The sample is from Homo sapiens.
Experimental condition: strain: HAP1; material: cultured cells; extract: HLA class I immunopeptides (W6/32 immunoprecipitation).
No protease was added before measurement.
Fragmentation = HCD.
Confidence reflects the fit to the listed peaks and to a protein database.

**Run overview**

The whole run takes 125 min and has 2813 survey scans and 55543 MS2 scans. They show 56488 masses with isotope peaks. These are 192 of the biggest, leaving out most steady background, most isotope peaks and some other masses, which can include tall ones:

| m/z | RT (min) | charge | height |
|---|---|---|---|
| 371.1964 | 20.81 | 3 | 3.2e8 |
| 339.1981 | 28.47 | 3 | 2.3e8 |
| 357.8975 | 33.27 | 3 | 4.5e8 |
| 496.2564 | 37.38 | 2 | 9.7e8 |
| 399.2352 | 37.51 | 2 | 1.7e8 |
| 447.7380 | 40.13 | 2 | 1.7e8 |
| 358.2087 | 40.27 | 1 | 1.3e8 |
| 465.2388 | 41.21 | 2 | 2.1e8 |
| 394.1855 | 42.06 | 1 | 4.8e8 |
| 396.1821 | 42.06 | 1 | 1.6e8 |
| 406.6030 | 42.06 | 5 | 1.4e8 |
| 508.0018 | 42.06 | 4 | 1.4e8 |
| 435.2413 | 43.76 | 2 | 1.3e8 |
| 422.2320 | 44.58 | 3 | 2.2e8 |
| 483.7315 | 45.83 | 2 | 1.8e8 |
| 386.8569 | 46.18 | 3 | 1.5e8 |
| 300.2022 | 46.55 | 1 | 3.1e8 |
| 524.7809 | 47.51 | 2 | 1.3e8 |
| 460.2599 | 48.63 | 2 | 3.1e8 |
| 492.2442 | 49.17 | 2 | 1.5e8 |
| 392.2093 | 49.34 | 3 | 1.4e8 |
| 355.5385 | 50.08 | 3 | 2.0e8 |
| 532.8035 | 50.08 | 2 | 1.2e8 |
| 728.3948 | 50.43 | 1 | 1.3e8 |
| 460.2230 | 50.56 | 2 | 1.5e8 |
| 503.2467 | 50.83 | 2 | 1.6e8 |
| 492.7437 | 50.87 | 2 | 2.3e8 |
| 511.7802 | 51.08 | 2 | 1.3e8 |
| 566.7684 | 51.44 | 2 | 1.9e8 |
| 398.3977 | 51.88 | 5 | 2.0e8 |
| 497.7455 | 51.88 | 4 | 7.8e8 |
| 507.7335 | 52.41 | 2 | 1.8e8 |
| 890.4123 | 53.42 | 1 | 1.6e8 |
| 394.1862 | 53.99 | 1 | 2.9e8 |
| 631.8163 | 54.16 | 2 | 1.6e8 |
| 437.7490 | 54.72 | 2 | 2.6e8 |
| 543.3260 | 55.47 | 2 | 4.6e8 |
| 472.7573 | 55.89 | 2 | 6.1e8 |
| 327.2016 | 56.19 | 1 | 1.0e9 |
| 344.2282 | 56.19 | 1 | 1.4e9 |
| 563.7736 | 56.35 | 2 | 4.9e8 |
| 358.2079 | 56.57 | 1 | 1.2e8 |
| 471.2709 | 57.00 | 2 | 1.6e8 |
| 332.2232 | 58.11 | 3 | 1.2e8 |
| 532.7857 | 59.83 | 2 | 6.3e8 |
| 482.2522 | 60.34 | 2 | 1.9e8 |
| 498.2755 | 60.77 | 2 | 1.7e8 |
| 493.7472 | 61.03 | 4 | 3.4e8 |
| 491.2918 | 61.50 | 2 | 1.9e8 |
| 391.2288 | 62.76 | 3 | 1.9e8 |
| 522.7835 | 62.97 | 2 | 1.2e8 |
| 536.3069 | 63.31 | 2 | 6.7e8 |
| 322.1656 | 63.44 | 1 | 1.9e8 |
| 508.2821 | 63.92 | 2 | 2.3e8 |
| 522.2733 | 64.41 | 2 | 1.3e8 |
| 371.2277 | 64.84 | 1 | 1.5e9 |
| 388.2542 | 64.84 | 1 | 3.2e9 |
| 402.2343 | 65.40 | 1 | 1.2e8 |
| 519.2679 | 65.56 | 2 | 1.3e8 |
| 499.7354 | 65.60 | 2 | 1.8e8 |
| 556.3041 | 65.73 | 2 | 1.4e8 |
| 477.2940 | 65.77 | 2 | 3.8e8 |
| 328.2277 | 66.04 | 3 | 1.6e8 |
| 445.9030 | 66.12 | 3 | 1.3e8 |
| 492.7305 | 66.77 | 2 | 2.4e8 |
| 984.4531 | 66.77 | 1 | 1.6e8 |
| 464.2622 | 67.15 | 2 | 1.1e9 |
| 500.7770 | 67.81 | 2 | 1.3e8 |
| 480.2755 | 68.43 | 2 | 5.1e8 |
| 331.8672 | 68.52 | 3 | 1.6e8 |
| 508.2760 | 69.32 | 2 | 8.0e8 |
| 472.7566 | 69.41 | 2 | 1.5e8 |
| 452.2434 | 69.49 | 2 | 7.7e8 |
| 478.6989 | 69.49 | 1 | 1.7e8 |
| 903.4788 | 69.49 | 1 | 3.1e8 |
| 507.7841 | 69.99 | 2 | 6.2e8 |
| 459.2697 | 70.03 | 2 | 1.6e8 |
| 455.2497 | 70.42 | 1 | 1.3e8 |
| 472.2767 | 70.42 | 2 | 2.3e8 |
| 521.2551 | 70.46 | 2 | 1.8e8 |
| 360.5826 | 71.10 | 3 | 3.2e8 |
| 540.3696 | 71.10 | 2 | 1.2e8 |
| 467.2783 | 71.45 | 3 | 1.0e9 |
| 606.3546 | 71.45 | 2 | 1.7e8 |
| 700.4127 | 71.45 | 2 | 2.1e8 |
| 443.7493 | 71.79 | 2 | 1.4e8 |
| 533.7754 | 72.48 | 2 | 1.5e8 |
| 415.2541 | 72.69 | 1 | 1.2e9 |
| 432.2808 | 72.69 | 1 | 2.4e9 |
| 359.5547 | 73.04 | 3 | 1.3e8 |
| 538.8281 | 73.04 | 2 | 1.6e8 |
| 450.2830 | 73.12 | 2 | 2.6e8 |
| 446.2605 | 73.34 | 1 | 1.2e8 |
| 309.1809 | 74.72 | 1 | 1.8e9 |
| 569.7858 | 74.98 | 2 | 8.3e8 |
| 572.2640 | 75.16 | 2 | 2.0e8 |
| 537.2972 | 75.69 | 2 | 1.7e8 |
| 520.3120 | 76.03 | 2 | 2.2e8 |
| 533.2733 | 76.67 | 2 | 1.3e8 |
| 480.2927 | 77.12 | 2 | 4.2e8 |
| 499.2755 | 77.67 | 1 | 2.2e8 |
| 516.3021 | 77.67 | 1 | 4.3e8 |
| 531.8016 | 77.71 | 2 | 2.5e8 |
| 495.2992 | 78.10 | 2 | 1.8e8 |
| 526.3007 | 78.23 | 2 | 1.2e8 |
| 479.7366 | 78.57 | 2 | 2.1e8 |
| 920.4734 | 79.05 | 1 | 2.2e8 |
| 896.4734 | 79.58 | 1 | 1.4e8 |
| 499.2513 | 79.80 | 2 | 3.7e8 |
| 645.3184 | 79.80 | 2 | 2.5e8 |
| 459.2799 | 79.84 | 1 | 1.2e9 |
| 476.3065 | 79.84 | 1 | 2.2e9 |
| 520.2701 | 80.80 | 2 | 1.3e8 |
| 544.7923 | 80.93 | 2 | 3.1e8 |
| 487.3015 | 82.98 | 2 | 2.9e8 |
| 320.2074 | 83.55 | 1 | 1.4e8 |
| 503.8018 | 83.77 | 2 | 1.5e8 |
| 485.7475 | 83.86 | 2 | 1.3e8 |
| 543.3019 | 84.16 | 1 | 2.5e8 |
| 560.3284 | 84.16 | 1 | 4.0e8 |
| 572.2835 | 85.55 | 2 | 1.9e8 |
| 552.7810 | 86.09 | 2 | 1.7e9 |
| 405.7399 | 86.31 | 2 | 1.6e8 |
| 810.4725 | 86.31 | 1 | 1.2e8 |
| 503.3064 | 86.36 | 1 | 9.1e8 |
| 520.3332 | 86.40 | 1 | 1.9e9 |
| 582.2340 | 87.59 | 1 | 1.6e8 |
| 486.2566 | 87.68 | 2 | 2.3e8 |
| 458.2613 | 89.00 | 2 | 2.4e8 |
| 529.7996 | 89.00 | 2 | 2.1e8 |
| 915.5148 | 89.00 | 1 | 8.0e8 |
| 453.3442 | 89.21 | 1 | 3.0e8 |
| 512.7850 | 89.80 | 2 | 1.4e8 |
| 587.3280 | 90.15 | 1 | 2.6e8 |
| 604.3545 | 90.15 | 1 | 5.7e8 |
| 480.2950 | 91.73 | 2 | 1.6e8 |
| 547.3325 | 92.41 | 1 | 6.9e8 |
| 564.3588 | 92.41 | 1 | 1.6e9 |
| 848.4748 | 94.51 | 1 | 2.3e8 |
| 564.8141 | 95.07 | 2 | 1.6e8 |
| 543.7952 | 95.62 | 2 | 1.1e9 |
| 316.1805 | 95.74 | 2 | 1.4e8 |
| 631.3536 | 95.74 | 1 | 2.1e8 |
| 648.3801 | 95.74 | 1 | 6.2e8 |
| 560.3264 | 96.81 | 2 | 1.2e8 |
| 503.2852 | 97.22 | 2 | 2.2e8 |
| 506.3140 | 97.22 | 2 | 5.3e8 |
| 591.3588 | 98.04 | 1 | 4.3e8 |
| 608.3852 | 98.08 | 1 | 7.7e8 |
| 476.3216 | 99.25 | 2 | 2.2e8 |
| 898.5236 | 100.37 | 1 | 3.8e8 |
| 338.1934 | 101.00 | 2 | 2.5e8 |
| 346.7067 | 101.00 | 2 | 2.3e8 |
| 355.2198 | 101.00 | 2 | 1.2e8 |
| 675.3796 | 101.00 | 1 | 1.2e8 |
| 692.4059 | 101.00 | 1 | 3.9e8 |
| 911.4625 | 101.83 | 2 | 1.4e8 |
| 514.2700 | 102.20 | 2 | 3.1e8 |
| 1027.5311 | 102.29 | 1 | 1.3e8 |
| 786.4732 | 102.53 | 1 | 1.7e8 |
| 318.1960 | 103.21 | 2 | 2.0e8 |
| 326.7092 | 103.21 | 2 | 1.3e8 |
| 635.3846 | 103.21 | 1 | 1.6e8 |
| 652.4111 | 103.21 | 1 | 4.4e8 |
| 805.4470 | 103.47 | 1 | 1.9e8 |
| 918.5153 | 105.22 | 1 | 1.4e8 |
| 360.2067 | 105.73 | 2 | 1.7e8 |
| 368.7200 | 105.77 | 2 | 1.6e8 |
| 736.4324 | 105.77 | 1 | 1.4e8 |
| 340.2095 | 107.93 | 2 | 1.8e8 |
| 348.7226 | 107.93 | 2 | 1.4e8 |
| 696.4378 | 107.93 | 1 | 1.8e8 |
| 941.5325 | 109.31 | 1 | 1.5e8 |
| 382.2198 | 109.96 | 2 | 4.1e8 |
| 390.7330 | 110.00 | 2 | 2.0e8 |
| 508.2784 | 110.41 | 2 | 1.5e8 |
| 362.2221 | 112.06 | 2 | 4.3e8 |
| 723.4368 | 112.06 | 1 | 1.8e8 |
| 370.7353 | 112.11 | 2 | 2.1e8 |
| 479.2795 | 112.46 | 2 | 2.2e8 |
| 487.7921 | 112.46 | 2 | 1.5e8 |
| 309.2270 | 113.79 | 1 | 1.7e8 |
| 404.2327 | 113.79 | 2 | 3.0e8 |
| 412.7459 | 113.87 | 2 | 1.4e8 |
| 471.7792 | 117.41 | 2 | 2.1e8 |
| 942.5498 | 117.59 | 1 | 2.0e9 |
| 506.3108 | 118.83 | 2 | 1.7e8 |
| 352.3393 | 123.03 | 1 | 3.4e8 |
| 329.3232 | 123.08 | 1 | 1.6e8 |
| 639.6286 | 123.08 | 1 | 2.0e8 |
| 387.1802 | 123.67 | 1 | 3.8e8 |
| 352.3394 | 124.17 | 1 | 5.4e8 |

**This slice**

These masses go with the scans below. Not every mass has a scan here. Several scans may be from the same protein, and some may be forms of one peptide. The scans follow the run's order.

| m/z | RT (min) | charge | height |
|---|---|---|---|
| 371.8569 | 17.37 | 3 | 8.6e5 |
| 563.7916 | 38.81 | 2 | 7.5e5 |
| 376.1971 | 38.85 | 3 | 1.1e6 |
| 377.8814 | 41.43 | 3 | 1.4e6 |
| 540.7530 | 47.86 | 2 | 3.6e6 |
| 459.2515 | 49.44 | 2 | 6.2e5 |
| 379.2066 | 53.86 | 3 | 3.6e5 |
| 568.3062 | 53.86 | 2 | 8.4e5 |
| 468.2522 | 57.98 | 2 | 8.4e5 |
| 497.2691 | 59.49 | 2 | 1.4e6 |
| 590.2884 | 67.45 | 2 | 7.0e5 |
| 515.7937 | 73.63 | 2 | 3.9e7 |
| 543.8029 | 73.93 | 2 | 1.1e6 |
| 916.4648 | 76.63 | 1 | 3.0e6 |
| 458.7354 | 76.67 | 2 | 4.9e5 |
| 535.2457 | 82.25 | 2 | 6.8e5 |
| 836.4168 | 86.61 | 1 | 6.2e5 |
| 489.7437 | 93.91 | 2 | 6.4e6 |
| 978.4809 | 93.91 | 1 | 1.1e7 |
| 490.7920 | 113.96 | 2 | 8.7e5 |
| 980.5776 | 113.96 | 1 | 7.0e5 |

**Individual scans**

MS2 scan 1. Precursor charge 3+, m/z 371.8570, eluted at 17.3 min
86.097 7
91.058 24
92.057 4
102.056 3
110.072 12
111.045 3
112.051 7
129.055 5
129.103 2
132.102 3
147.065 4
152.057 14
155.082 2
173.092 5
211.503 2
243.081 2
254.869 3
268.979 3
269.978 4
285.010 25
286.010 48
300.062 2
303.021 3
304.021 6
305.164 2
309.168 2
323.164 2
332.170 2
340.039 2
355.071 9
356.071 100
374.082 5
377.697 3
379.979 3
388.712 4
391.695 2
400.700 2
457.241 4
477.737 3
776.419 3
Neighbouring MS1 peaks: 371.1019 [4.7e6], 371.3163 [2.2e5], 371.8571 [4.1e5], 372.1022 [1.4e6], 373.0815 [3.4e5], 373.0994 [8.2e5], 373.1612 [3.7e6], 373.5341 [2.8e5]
Peak identities:
  132.102 y1
  776.419 y6
  388.712 y6++
  457.241 y7++
  305.164 y7+++
  173.092 a2
  86.097 Imm-L/I
  102.056 Imm-E
  110.072 Imm-H
Best hit: AEHHDRVHL [probable, 90%]
Source protein: Intraflagellar transport protein 140 homolog (IFT140, Q96RY7)

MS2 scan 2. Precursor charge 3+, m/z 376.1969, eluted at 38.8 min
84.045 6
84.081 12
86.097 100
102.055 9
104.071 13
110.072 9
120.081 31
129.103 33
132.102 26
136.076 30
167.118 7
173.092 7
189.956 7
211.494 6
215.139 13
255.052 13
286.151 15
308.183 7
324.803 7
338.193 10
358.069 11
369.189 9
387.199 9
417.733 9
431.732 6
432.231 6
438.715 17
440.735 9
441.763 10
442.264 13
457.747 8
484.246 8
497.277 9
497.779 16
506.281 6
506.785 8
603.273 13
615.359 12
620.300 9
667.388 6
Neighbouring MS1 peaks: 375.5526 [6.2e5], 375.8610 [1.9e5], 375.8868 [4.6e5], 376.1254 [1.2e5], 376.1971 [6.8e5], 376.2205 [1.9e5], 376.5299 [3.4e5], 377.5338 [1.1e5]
Peak identities:
  132.102 y1
  286.151 b2
  387.199 b3
  603.273 b5
  215.139 y2-H2O
  369.189 b3-H2O
  438.715 b7-H2O++
  84.045 Imm-E-H2O
  84.081 Imm-K-NH3
  86.097 Imm-L/I
  102.055 Imm-E
  136.076 Imm-Y
Best hit: RETTDKYTL [confident, 99%]
Source protein: Protocadherin Fat 1 (FAT1, Q14517)

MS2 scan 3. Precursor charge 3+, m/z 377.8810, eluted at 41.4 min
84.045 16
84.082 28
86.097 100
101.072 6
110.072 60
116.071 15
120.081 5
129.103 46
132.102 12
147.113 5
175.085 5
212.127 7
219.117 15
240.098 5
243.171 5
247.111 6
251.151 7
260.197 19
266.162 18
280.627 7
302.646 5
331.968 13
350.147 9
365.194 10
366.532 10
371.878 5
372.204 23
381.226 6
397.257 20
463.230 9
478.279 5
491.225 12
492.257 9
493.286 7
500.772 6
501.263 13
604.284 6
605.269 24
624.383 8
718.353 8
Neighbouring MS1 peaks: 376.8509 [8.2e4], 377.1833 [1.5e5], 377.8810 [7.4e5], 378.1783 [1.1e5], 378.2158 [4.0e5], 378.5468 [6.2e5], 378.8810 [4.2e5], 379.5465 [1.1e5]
Peak identities:
  132.102 y1
  260.197 y2
  397.257 y3
  624.383 y5
  500.772 b8++
  243.171 y2-NH3
  493.286 y8-H2O++
  240.098 b2-H2O
  491.225 b4-NH3
  604.284 b5-H2O
  605.269 b5-NH3
  302.646 b5-H2O++
  718.353 b6-NH3
  492.257 b8-NH3++
  101.072 a1
  371.878 prec-H2O+++
  372.204 prec-NH3+++
  251.151 internal HI
  266.162 internal HK
  365.194 internal HIN
  478.279 internal HINI
  84.045 Imm-E-H2O
  84.082 Imm-K-NH3
  86.097 Imm-L/I
  110.072 Imm-H
Best hit: QEHINIHKL [confident, 98%]
Source protein: Src substrate cortactin (CTTN, Q14247)

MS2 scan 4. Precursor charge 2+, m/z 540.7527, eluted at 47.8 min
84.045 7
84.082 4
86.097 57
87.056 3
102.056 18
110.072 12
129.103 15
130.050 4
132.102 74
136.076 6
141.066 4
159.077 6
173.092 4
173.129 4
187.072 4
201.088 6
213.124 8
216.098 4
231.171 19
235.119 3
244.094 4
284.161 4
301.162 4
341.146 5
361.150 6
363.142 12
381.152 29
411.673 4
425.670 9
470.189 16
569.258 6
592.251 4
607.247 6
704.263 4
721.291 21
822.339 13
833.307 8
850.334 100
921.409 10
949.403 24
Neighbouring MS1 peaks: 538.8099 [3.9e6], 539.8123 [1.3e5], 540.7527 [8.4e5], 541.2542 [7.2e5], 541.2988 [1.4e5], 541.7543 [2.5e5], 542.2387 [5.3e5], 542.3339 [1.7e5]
Peak identities:
  132.102 y1
  231.171 y2
  244.094 b2
  381.152 b3
  592.251 b6
  721.291 b7
  361.150 b7++
  850.334 b8
  425.670 b8++
  949.403 b9
  363.142 b3-H2O
  704.263 b7-NH3
  833.307 b8-NH3
  87.056 a1
  216.098 a2
  822.339 a8
  921.409 a9
  159.077 internal GE-CO
  187.072 internal GE
  235.119 internal HP
  341.146 internal PGGE
  470.189 internal PGGEE
  569.258 internal PGGEEV
  84.045 Imm-E-H2O
  86.097 Imm-L/I
  102.056 Imm-E
  110.072 Imm-H
Best hit: NEHPGGEEVL [confident, 99%]
Source protein: Cytochrome b5 type B (CYB5B, O43169)

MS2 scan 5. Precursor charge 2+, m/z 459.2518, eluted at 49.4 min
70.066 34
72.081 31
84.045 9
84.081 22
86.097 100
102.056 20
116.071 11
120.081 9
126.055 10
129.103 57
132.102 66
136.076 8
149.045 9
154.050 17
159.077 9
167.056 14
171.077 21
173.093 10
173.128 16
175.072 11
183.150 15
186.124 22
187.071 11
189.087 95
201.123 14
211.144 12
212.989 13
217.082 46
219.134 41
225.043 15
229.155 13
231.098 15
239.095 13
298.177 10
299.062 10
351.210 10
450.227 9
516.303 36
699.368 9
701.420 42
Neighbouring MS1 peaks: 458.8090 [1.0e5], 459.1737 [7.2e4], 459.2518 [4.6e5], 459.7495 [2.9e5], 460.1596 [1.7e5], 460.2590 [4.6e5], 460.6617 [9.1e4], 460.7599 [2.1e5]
Peak identities:
  132.102 y1
  219.134 y2
  516.303 y5
  701.420 y7
  351.210 y7++
  217.082 b2
  699.368 b7
  201.123 y2-H2O
  189.087 a2
  159.077 internal EG-CO
  175.072 internal SS
  183.150 internal PI-CO
  186.124 internal GK
  187.071 internal EG
  211.144 internal PI
  298.177 internal PIS
  70.066 Imm-P
  84.045 Imm-E-H2O
  84.081 Imm-K-NH3
  86.097 Imm-L/I
  102.056 Imm-E
Best hit: SEGKPISSL [confident, 98%]
Source protein: KN motif and ankyrin repeat domain-containing protein 1 (KANK1, Q14678)

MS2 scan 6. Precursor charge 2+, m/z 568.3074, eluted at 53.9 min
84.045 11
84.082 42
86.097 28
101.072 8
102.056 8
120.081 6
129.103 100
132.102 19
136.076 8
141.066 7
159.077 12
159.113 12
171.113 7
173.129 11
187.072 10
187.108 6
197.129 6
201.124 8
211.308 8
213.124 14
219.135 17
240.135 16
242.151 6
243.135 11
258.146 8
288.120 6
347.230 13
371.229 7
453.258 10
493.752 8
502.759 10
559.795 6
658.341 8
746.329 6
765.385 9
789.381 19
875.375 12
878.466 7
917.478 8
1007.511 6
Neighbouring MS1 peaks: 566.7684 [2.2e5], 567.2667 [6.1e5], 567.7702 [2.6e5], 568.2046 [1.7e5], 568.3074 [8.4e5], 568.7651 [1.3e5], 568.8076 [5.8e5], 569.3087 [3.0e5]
Peak identities:
  132.102 y1
  219.135 y2
  347.230 y3
  765.385 y7
  878.466 y8
  1007.511 y9
  258.146 b2
  371.229 b3
  658.341 b6
  789.381 b7
  917.478 b8
  502.759 b9++
  201.124 y2-H2O
  240.135 b2-H2O
  493.752 b9-H2O++
  559.795 prec-NH3++
  288.120 internal SEA
  84.045 Imm-E-H2O
  84.082 Imm-K-NH3
  86.097 Imm-L/I
  102.056 Imm-E
Best hit: KEISEAMKSL [confident, 99%]
Source protein: Kinetochore-associated protein NSL1 homolog (NSL1, Q96IY1)

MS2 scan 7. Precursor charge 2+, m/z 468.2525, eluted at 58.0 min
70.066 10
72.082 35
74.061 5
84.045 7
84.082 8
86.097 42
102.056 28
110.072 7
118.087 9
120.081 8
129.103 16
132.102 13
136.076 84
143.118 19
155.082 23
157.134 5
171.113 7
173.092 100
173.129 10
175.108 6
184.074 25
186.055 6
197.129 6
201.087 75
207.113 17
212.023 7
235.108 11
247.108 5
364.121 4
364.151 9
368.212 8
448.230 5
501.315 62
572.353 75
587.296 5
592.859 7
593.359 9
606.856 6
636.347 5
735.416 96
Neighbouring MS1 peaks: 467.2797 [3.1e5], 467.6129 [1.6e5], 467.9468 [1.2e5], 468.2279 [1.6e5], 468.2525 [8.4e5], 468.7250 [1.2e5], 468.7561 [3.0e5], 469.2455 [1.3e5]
Peak identities:
  118.087 y1
  175.108 y2
  501.315 y5
  572.353 y6
  735.416 y7
  368.212 y7++
  201.087 b2
  364.151 b3
  173.092 a2
  143.118 internal LG-CO
  171.113 internal LG
  207.113 internal YA-CO
  235.108 internal YA
  448.230 internal YAGR
  72.082 Imm-V
  84.045 Imm-E-H2O
  86.097 Imm-L/I
  102.056 Imm-E
  136.076 Imm-Y
Best hit: AEYAGRLGV [confident, 99%]
Source protein: 3-mercaptopyruvate sulfurtransferase (MPST, P25325)

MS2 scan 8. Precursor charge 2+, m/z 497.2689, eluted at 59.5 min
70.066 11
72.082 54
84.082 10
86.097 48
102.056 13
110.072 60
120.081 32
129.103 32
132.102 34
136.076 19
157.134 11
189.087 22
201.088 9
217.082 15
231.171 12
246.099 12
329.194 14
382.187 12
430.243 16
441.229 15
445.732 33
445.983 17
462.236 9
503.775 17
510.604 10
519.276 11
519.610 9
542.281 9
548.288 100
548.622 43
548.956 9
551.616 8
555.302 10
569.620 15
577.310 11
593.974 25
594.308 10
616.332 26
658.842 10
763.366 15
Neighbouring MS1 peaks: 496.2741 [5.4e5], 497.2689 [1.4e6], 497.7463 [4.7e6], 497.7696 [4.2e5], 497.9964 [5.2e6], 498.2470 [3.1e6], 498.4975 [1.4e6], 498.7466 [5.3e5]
Peak identities:
  132.102 y1
  231.171 y2
  616.332 b6
  763.366 b7
  382.187 b7++
  72.082 Imm-V
  84.082 Imm-K-NH3
  86.097 Imm-L/I
  102.056 Imm-E
Best hit: KETTGVM[Oxidation]VL [probable, 90%]
Source protein: Pseudouridylate synthase RPUSD4, mitochondrial (RPUSD4, Q96CM3)

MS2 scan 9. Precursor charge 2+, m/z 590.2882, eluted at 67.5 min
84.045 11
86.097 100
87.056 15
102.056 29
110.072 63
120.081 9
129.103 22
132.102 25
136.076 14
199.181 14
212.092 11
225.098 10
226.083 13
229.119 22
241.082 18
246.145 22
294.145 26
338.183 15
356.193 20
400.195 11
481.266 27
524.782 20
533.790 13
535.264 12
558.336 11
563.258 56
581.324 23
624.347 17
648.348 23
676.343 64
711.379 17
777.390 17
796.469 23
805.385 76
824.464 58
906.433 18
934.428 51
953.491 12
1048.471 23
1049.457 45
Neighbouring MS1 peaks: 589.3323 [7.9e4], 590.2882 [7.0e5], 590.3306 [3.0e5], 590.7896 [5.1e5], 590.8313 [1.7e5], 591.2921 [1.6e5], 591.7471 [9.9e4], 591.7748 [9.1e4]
Peak identities:
  132.102 y1
  246.145 y2
  400.195 b3
  563.258 b4
  676.343 b5
  805.385 b6
  934.428 b7
  1048.471 b8
  229.119 y2-NH3
  535.264 a4
  648.348 a5
  777.390 a6
  906.433 a7
  84.045 Imm-E-H2O
  86.097 Imm-L/I
  87.056 Imm-N
  102.056 Imm-E
  136.076 Imm-Y
Best hit: RENYLEENL [confident, 99%]
Source protein: ATP-dependent RNA helicase DHX30 (DHX30, Q7L2E3)

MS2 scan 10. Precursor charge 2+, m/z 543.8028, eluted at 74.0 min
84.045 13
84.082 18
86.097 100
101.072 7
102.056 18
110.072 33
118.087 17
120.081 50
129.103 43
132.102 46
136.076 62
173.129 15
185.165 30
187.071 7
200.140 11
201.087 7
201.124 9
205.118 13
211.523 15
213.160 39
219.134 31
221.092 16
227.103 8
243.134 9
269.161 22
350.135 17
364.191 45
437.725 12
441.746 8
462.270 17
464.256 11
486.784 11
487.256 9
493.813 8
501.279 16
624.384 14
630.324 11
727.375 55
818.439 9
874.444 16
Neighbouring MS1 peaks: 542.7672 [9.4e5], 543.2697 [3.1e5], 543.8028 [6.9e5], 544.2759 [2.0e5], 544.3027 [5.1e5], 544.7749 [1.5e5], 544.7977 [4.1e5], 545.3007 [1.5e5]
Peak identities:
  132.102 y1
  269.161 y2
  624.384 y5
  462.270 y8++
  221.092 b2
  350.135 b3
  818.439 b7
  84.045 Imm-E-H2O
  84.082 Imm-K-NH3
  86.097 Imm-L/I
  102.056 Imm-E
  110.072 Imm-H
  136.076 Imm-Y
Best hit: YGEIKNIHL [probable, 95%]
Source protein: RNA-binding protein 8A (RBM8A, Q9Y5S9)
Probable co-eluting peptide: VLFPESPARA, charge 2, m/z 543.80; its peaks: b2 213.160, y5 501.279, y6 630.324, y7 727.375, y8 874.444

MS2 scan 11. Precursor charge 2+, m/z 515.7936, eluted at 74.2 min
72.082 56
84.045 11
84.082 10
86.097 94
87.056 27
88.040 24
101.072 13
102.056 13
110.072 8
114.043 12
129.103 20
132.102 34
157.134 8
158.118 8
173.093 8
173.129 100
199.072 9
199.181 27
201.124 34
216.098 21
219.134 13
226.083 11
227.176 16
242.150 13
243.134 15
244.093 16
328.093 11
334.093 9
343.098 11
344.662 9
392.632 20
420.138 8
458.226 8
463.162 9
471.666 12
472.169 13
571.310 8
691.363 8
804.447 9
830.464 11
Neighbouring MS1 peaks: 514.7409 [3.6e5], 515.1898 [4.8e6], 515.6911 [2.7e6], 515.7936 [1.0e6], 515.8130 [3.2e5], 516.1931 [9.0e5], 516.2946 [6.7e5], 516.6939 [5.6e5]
Peak identities:
  132.102 y1
  830.464 y7
  201.124 b2
  242.150 y2-H2O
  243.134 y2-NH3
  173.129 a2
  458.226 internal AEKE
  84.045 Imm-E-H2O
  84.082 Imm-K-NH3
  86.097 Imm-L/I
  101.072 Imm-Q
  102.056 Imm-E
Best hit: SLAEKELQL [possible, 50%]
Source protein: Transcription factor SOX-13 (SOX13, Q9UN79), if the peptide is right

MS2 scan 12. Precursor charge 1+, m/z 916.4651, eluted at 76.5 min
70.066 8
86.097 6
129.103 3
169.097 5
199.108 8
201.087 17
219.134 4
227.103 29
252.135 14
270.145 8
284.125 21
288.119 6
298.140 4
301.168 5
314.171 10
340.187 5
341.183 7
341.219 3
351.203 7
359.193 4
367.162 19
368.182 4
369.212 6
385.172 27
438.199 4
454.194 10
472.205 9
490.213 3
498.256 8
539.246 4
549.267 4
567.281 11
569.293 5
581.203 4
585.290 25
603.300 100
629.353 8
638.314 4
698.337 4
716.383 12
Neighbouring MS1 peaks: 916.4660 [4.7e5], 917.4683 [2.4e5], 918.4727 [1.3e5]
Peak identities:
  219.134 y2
  603.300 y6
  716.383 y7
  201.087 b2
  314.171 b3
  698.337 b7
  359.193 y4-H2O
  585.290 y6-H2O
  199.108 internal PE-CO
  227.103 internal PE
  284.125 internal PEG
  288.119 internal EGT
  340.187 internal ELP
  385.172 internal PEGT
  472.205 internal PEGTS
  70.066 Imm-P
  86.097 Imm-L/I
Best hit: AELPEGTSL [probable, 85%]
Source protein: Transcriptional activator protein Pur-alpha (PURA, Q00577)

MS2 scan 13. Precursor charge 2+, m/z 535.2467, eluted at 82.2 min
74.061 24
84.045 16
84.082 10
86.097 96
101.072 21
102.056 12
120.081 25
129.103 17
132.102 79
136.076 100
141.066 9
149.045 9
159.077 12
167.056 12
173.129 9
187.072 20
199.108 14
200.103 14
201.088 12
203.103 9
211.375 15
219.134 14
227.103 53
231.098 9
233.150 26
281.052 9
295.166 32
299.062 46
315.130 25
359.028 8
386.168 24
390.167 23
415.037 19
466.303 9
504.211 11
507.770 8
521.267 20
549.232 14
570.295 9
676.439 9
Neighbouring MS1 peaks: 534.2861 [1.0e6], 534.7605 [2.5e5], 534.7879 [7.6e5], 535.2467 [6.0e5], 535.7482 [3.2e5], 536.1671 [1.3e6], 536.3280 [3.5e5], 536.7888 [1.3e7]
Peak identities:
  132.102 y1
  295.166 y2
  521.267 y4
  187.072 b2
  315.130 b3
  386.168 b4
  549.232 b5
  159.077 a2
  199.108 internal PE-CO
  200.103 internal QA
  227.103 internal PE
  390.167 internal YPE
  84.045 Imm-E-H2O
  86.097 Imm-L/I
  101.072 Imm-Q
  102.056 Imm-E
  136.076 Imm-Y
Best hit: GEQAYPEYL [confident, 99%]
Source protein: Poly [ADP-ribose] polymerase tankyrase-2 (TNKS2, Q9H2K2) (or a close relative)

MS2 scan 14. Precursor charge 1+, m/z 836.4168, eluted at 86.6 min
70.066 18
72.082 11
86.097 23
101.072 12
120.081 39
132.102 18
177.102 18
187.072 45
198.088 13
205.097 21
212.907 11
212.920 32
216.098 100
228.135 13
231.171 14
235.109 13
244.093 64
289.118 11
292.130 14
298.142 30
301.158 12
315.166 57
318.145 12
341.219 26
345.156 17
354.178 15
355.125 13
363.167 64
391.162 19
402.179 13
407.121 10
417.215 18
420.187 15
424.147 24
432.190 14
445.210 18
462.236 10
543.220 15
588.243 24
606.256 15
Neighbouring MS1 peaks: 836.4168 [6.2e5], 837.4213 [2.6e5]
Peak identities:
  132.102 y1
  231.171 y2
  187.072 b2
  244.093 b3
  391.162 b4
  606.256 b6
  341.219 y3-H2O
  588.243 b6-H2O
  216.098 a3
  363.167 a4
  292.130 internal GFS
  315.166 internal SQV
  420.187 internal GFSQ
  462.236 internal FSQV
  72.082 Imm-V
  86.097 Imm-L/I
  101.072 Imm-Q
  120.081 Imm-F
Best hit: GEGFSQVL [confident, 98%]
Source protein: Kinetochore-associated protein NSL1 homolog (NSL1, Q96IY1)

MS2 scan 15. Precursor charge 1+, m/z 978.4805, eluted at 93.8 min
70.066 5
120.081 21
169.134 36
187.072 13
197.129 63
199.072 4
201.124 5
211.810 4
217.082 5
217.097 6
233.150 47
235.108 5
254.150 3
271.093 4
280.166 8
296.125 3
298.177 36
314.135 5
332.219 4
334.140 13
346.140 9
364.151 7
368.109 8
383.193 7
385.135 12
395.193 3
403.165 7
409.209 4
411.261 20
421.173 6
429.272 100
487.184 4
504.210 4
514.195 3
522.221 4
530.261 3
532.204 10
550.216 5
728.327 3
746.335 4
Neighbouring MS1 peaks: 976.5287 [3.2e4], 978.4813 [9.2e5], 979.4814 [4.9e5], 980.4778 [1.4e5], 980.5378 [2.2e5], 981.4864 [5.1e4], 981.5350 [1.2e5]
Peak identities:
  233.150 y2
  332.219 y3
  429.272 y4
  187.072 b2
  334.140 b3
  421.173 b4
  550.216 b5
  746.335 b7
  411.261 y4-H2O
  403.165 b4-H2O
  532.204 b5-H2O
  728.327 b7-H2O
  522.221 a5
  169.134 internal PV-CO
  197.129 internal PV
  199.072 internal SE-H2O
  201.124 internal VT
  217.082 internal SE
  217.097 internal FS-H2O
  235.108 internal FS
  280.166 internal PVT-H2O
  296.125 internal SEP-H2O
  298.177 internal PVT
  314.135 internal SEP
  346.140 internal EFS-H2O
  364.151 internal EFS
  70.066 Imm-P
  120.081 Imm-F
Best hit: GEFSEPVTL [confident, 99%]
Source protein: Fibronectin type III and SPRY domain-containing protein 1 (FSD1, Q9BTV5)

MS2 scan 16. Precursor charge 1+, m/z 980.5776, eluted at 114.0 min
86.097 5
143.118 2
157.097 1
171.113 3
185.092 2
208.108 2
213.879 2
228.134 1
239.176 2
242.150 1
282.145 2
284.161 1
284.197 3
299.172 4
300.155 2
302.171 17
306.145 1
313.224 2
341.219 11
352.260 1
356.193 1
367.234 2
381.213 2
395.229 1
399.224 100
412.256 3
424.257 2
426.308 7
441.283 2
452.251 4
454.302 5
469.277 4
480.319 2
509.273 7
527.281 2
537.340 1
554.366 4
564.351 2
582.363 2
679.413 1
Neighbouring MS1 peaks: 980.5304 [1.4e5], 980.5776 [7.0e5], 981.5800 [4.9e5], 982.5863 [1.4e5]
Peak identities:
  302.171 y3
  399.224 y4
  527.281 y5
  171.113 b2
  284.197 b3
  341.219 b4
  454.302 b5
  582.363 b6
  679.413 b7
  284.161 y3-H2O
  381.213 y4-H2O
  509.273 y5-H2O
  564.351 b6-H2O
  143.118 a2
  313.224 a4
  426.308 a5
  554.366 a6
  157.097 internal PS-CO
  185.092 internal PS
  242.150 internal IQ
  282.145 internal PPS
  299.172 internal GIQ
  412.256 internal LGIQ
  86.097 Imm-L/I
Best hit: GILGIQPPSV [confident, 99%]
Source protein: SR-related and CTD-associated factor 8 (SCAF8, Q9UPN6)

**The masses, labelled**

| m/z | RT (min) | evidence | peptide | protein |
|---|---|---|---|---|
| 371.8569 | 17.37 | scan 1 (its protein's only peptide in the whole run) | AEHHDRVHL | IFT140 (rests on one peptide) |
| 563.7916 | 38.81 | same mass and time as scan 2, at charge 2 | RETTDKYTL | FAT1 |
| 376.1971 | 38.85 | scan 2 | RETTDKYTL | FAT1 |
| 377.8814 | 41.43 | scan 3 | QEHINIHKL | CTTN |
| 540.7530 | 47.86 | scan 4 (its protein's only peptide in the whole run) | NEHPGGEEVL | CYB5B (rests on one peptide) |
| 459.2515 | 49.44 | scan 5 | SEGKPISSL | KANK1 |
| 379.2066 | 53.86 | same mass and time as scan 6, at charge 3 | KEISEAMKSL | NSL1 |
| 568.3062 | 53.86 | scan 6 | KEISEAMKSL | NSL1 |
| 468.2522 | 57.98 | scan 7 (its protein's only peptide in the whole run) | AEYAGRLGV | MPST (rests on one peptide) |
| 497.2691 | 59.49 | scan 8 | KETTGVM[Oxidation]VL | RPUSD4 |
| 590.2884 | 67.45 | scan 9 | RENYLEENL | DHX30 |
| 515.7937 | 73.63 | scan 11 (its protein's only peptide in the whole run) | SLAEKELQL (only a guess) | SOX13, if the peptide is right (rests on one peptide) |
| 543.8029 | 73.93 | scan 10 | YGEIKNIHL | RBM8A |
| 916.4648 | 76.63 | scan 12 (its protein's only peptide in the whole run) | AELPEGTSL | PURA (rests on one peptide) |
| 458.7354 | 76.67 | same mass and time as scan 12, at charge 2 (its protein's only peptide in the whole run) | AELPEGTSL | PURA (rests on one peptide) |
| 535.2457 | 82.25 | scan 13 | GEQAYPEYL | TNKS2 (or a close relative) |
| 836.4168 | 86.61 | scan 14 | GEGFSQVL | NSL1 |
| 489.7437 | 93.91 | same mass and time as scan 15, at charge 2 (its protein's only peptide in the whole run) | GEFSEPVTL | FSD1 (rests on one peptide) |
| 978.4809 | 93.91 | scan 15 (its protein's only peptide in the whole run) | GEFSEPVTL | FSD1 (rests on one peptide) |
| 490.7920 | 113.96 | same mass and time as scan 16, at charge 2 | GILGIQPPSV | SCAF8 |
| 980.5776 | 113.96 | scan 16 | GILGIQPPSV | SCAF8 |

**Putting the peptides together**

- Scans 6 and 14: 2 peptides of Kinetochore-associated protein NSL1 homolog (NSL1, Q96IY1). These scans cover residues 182-191 and 198-205 of its 281 residues.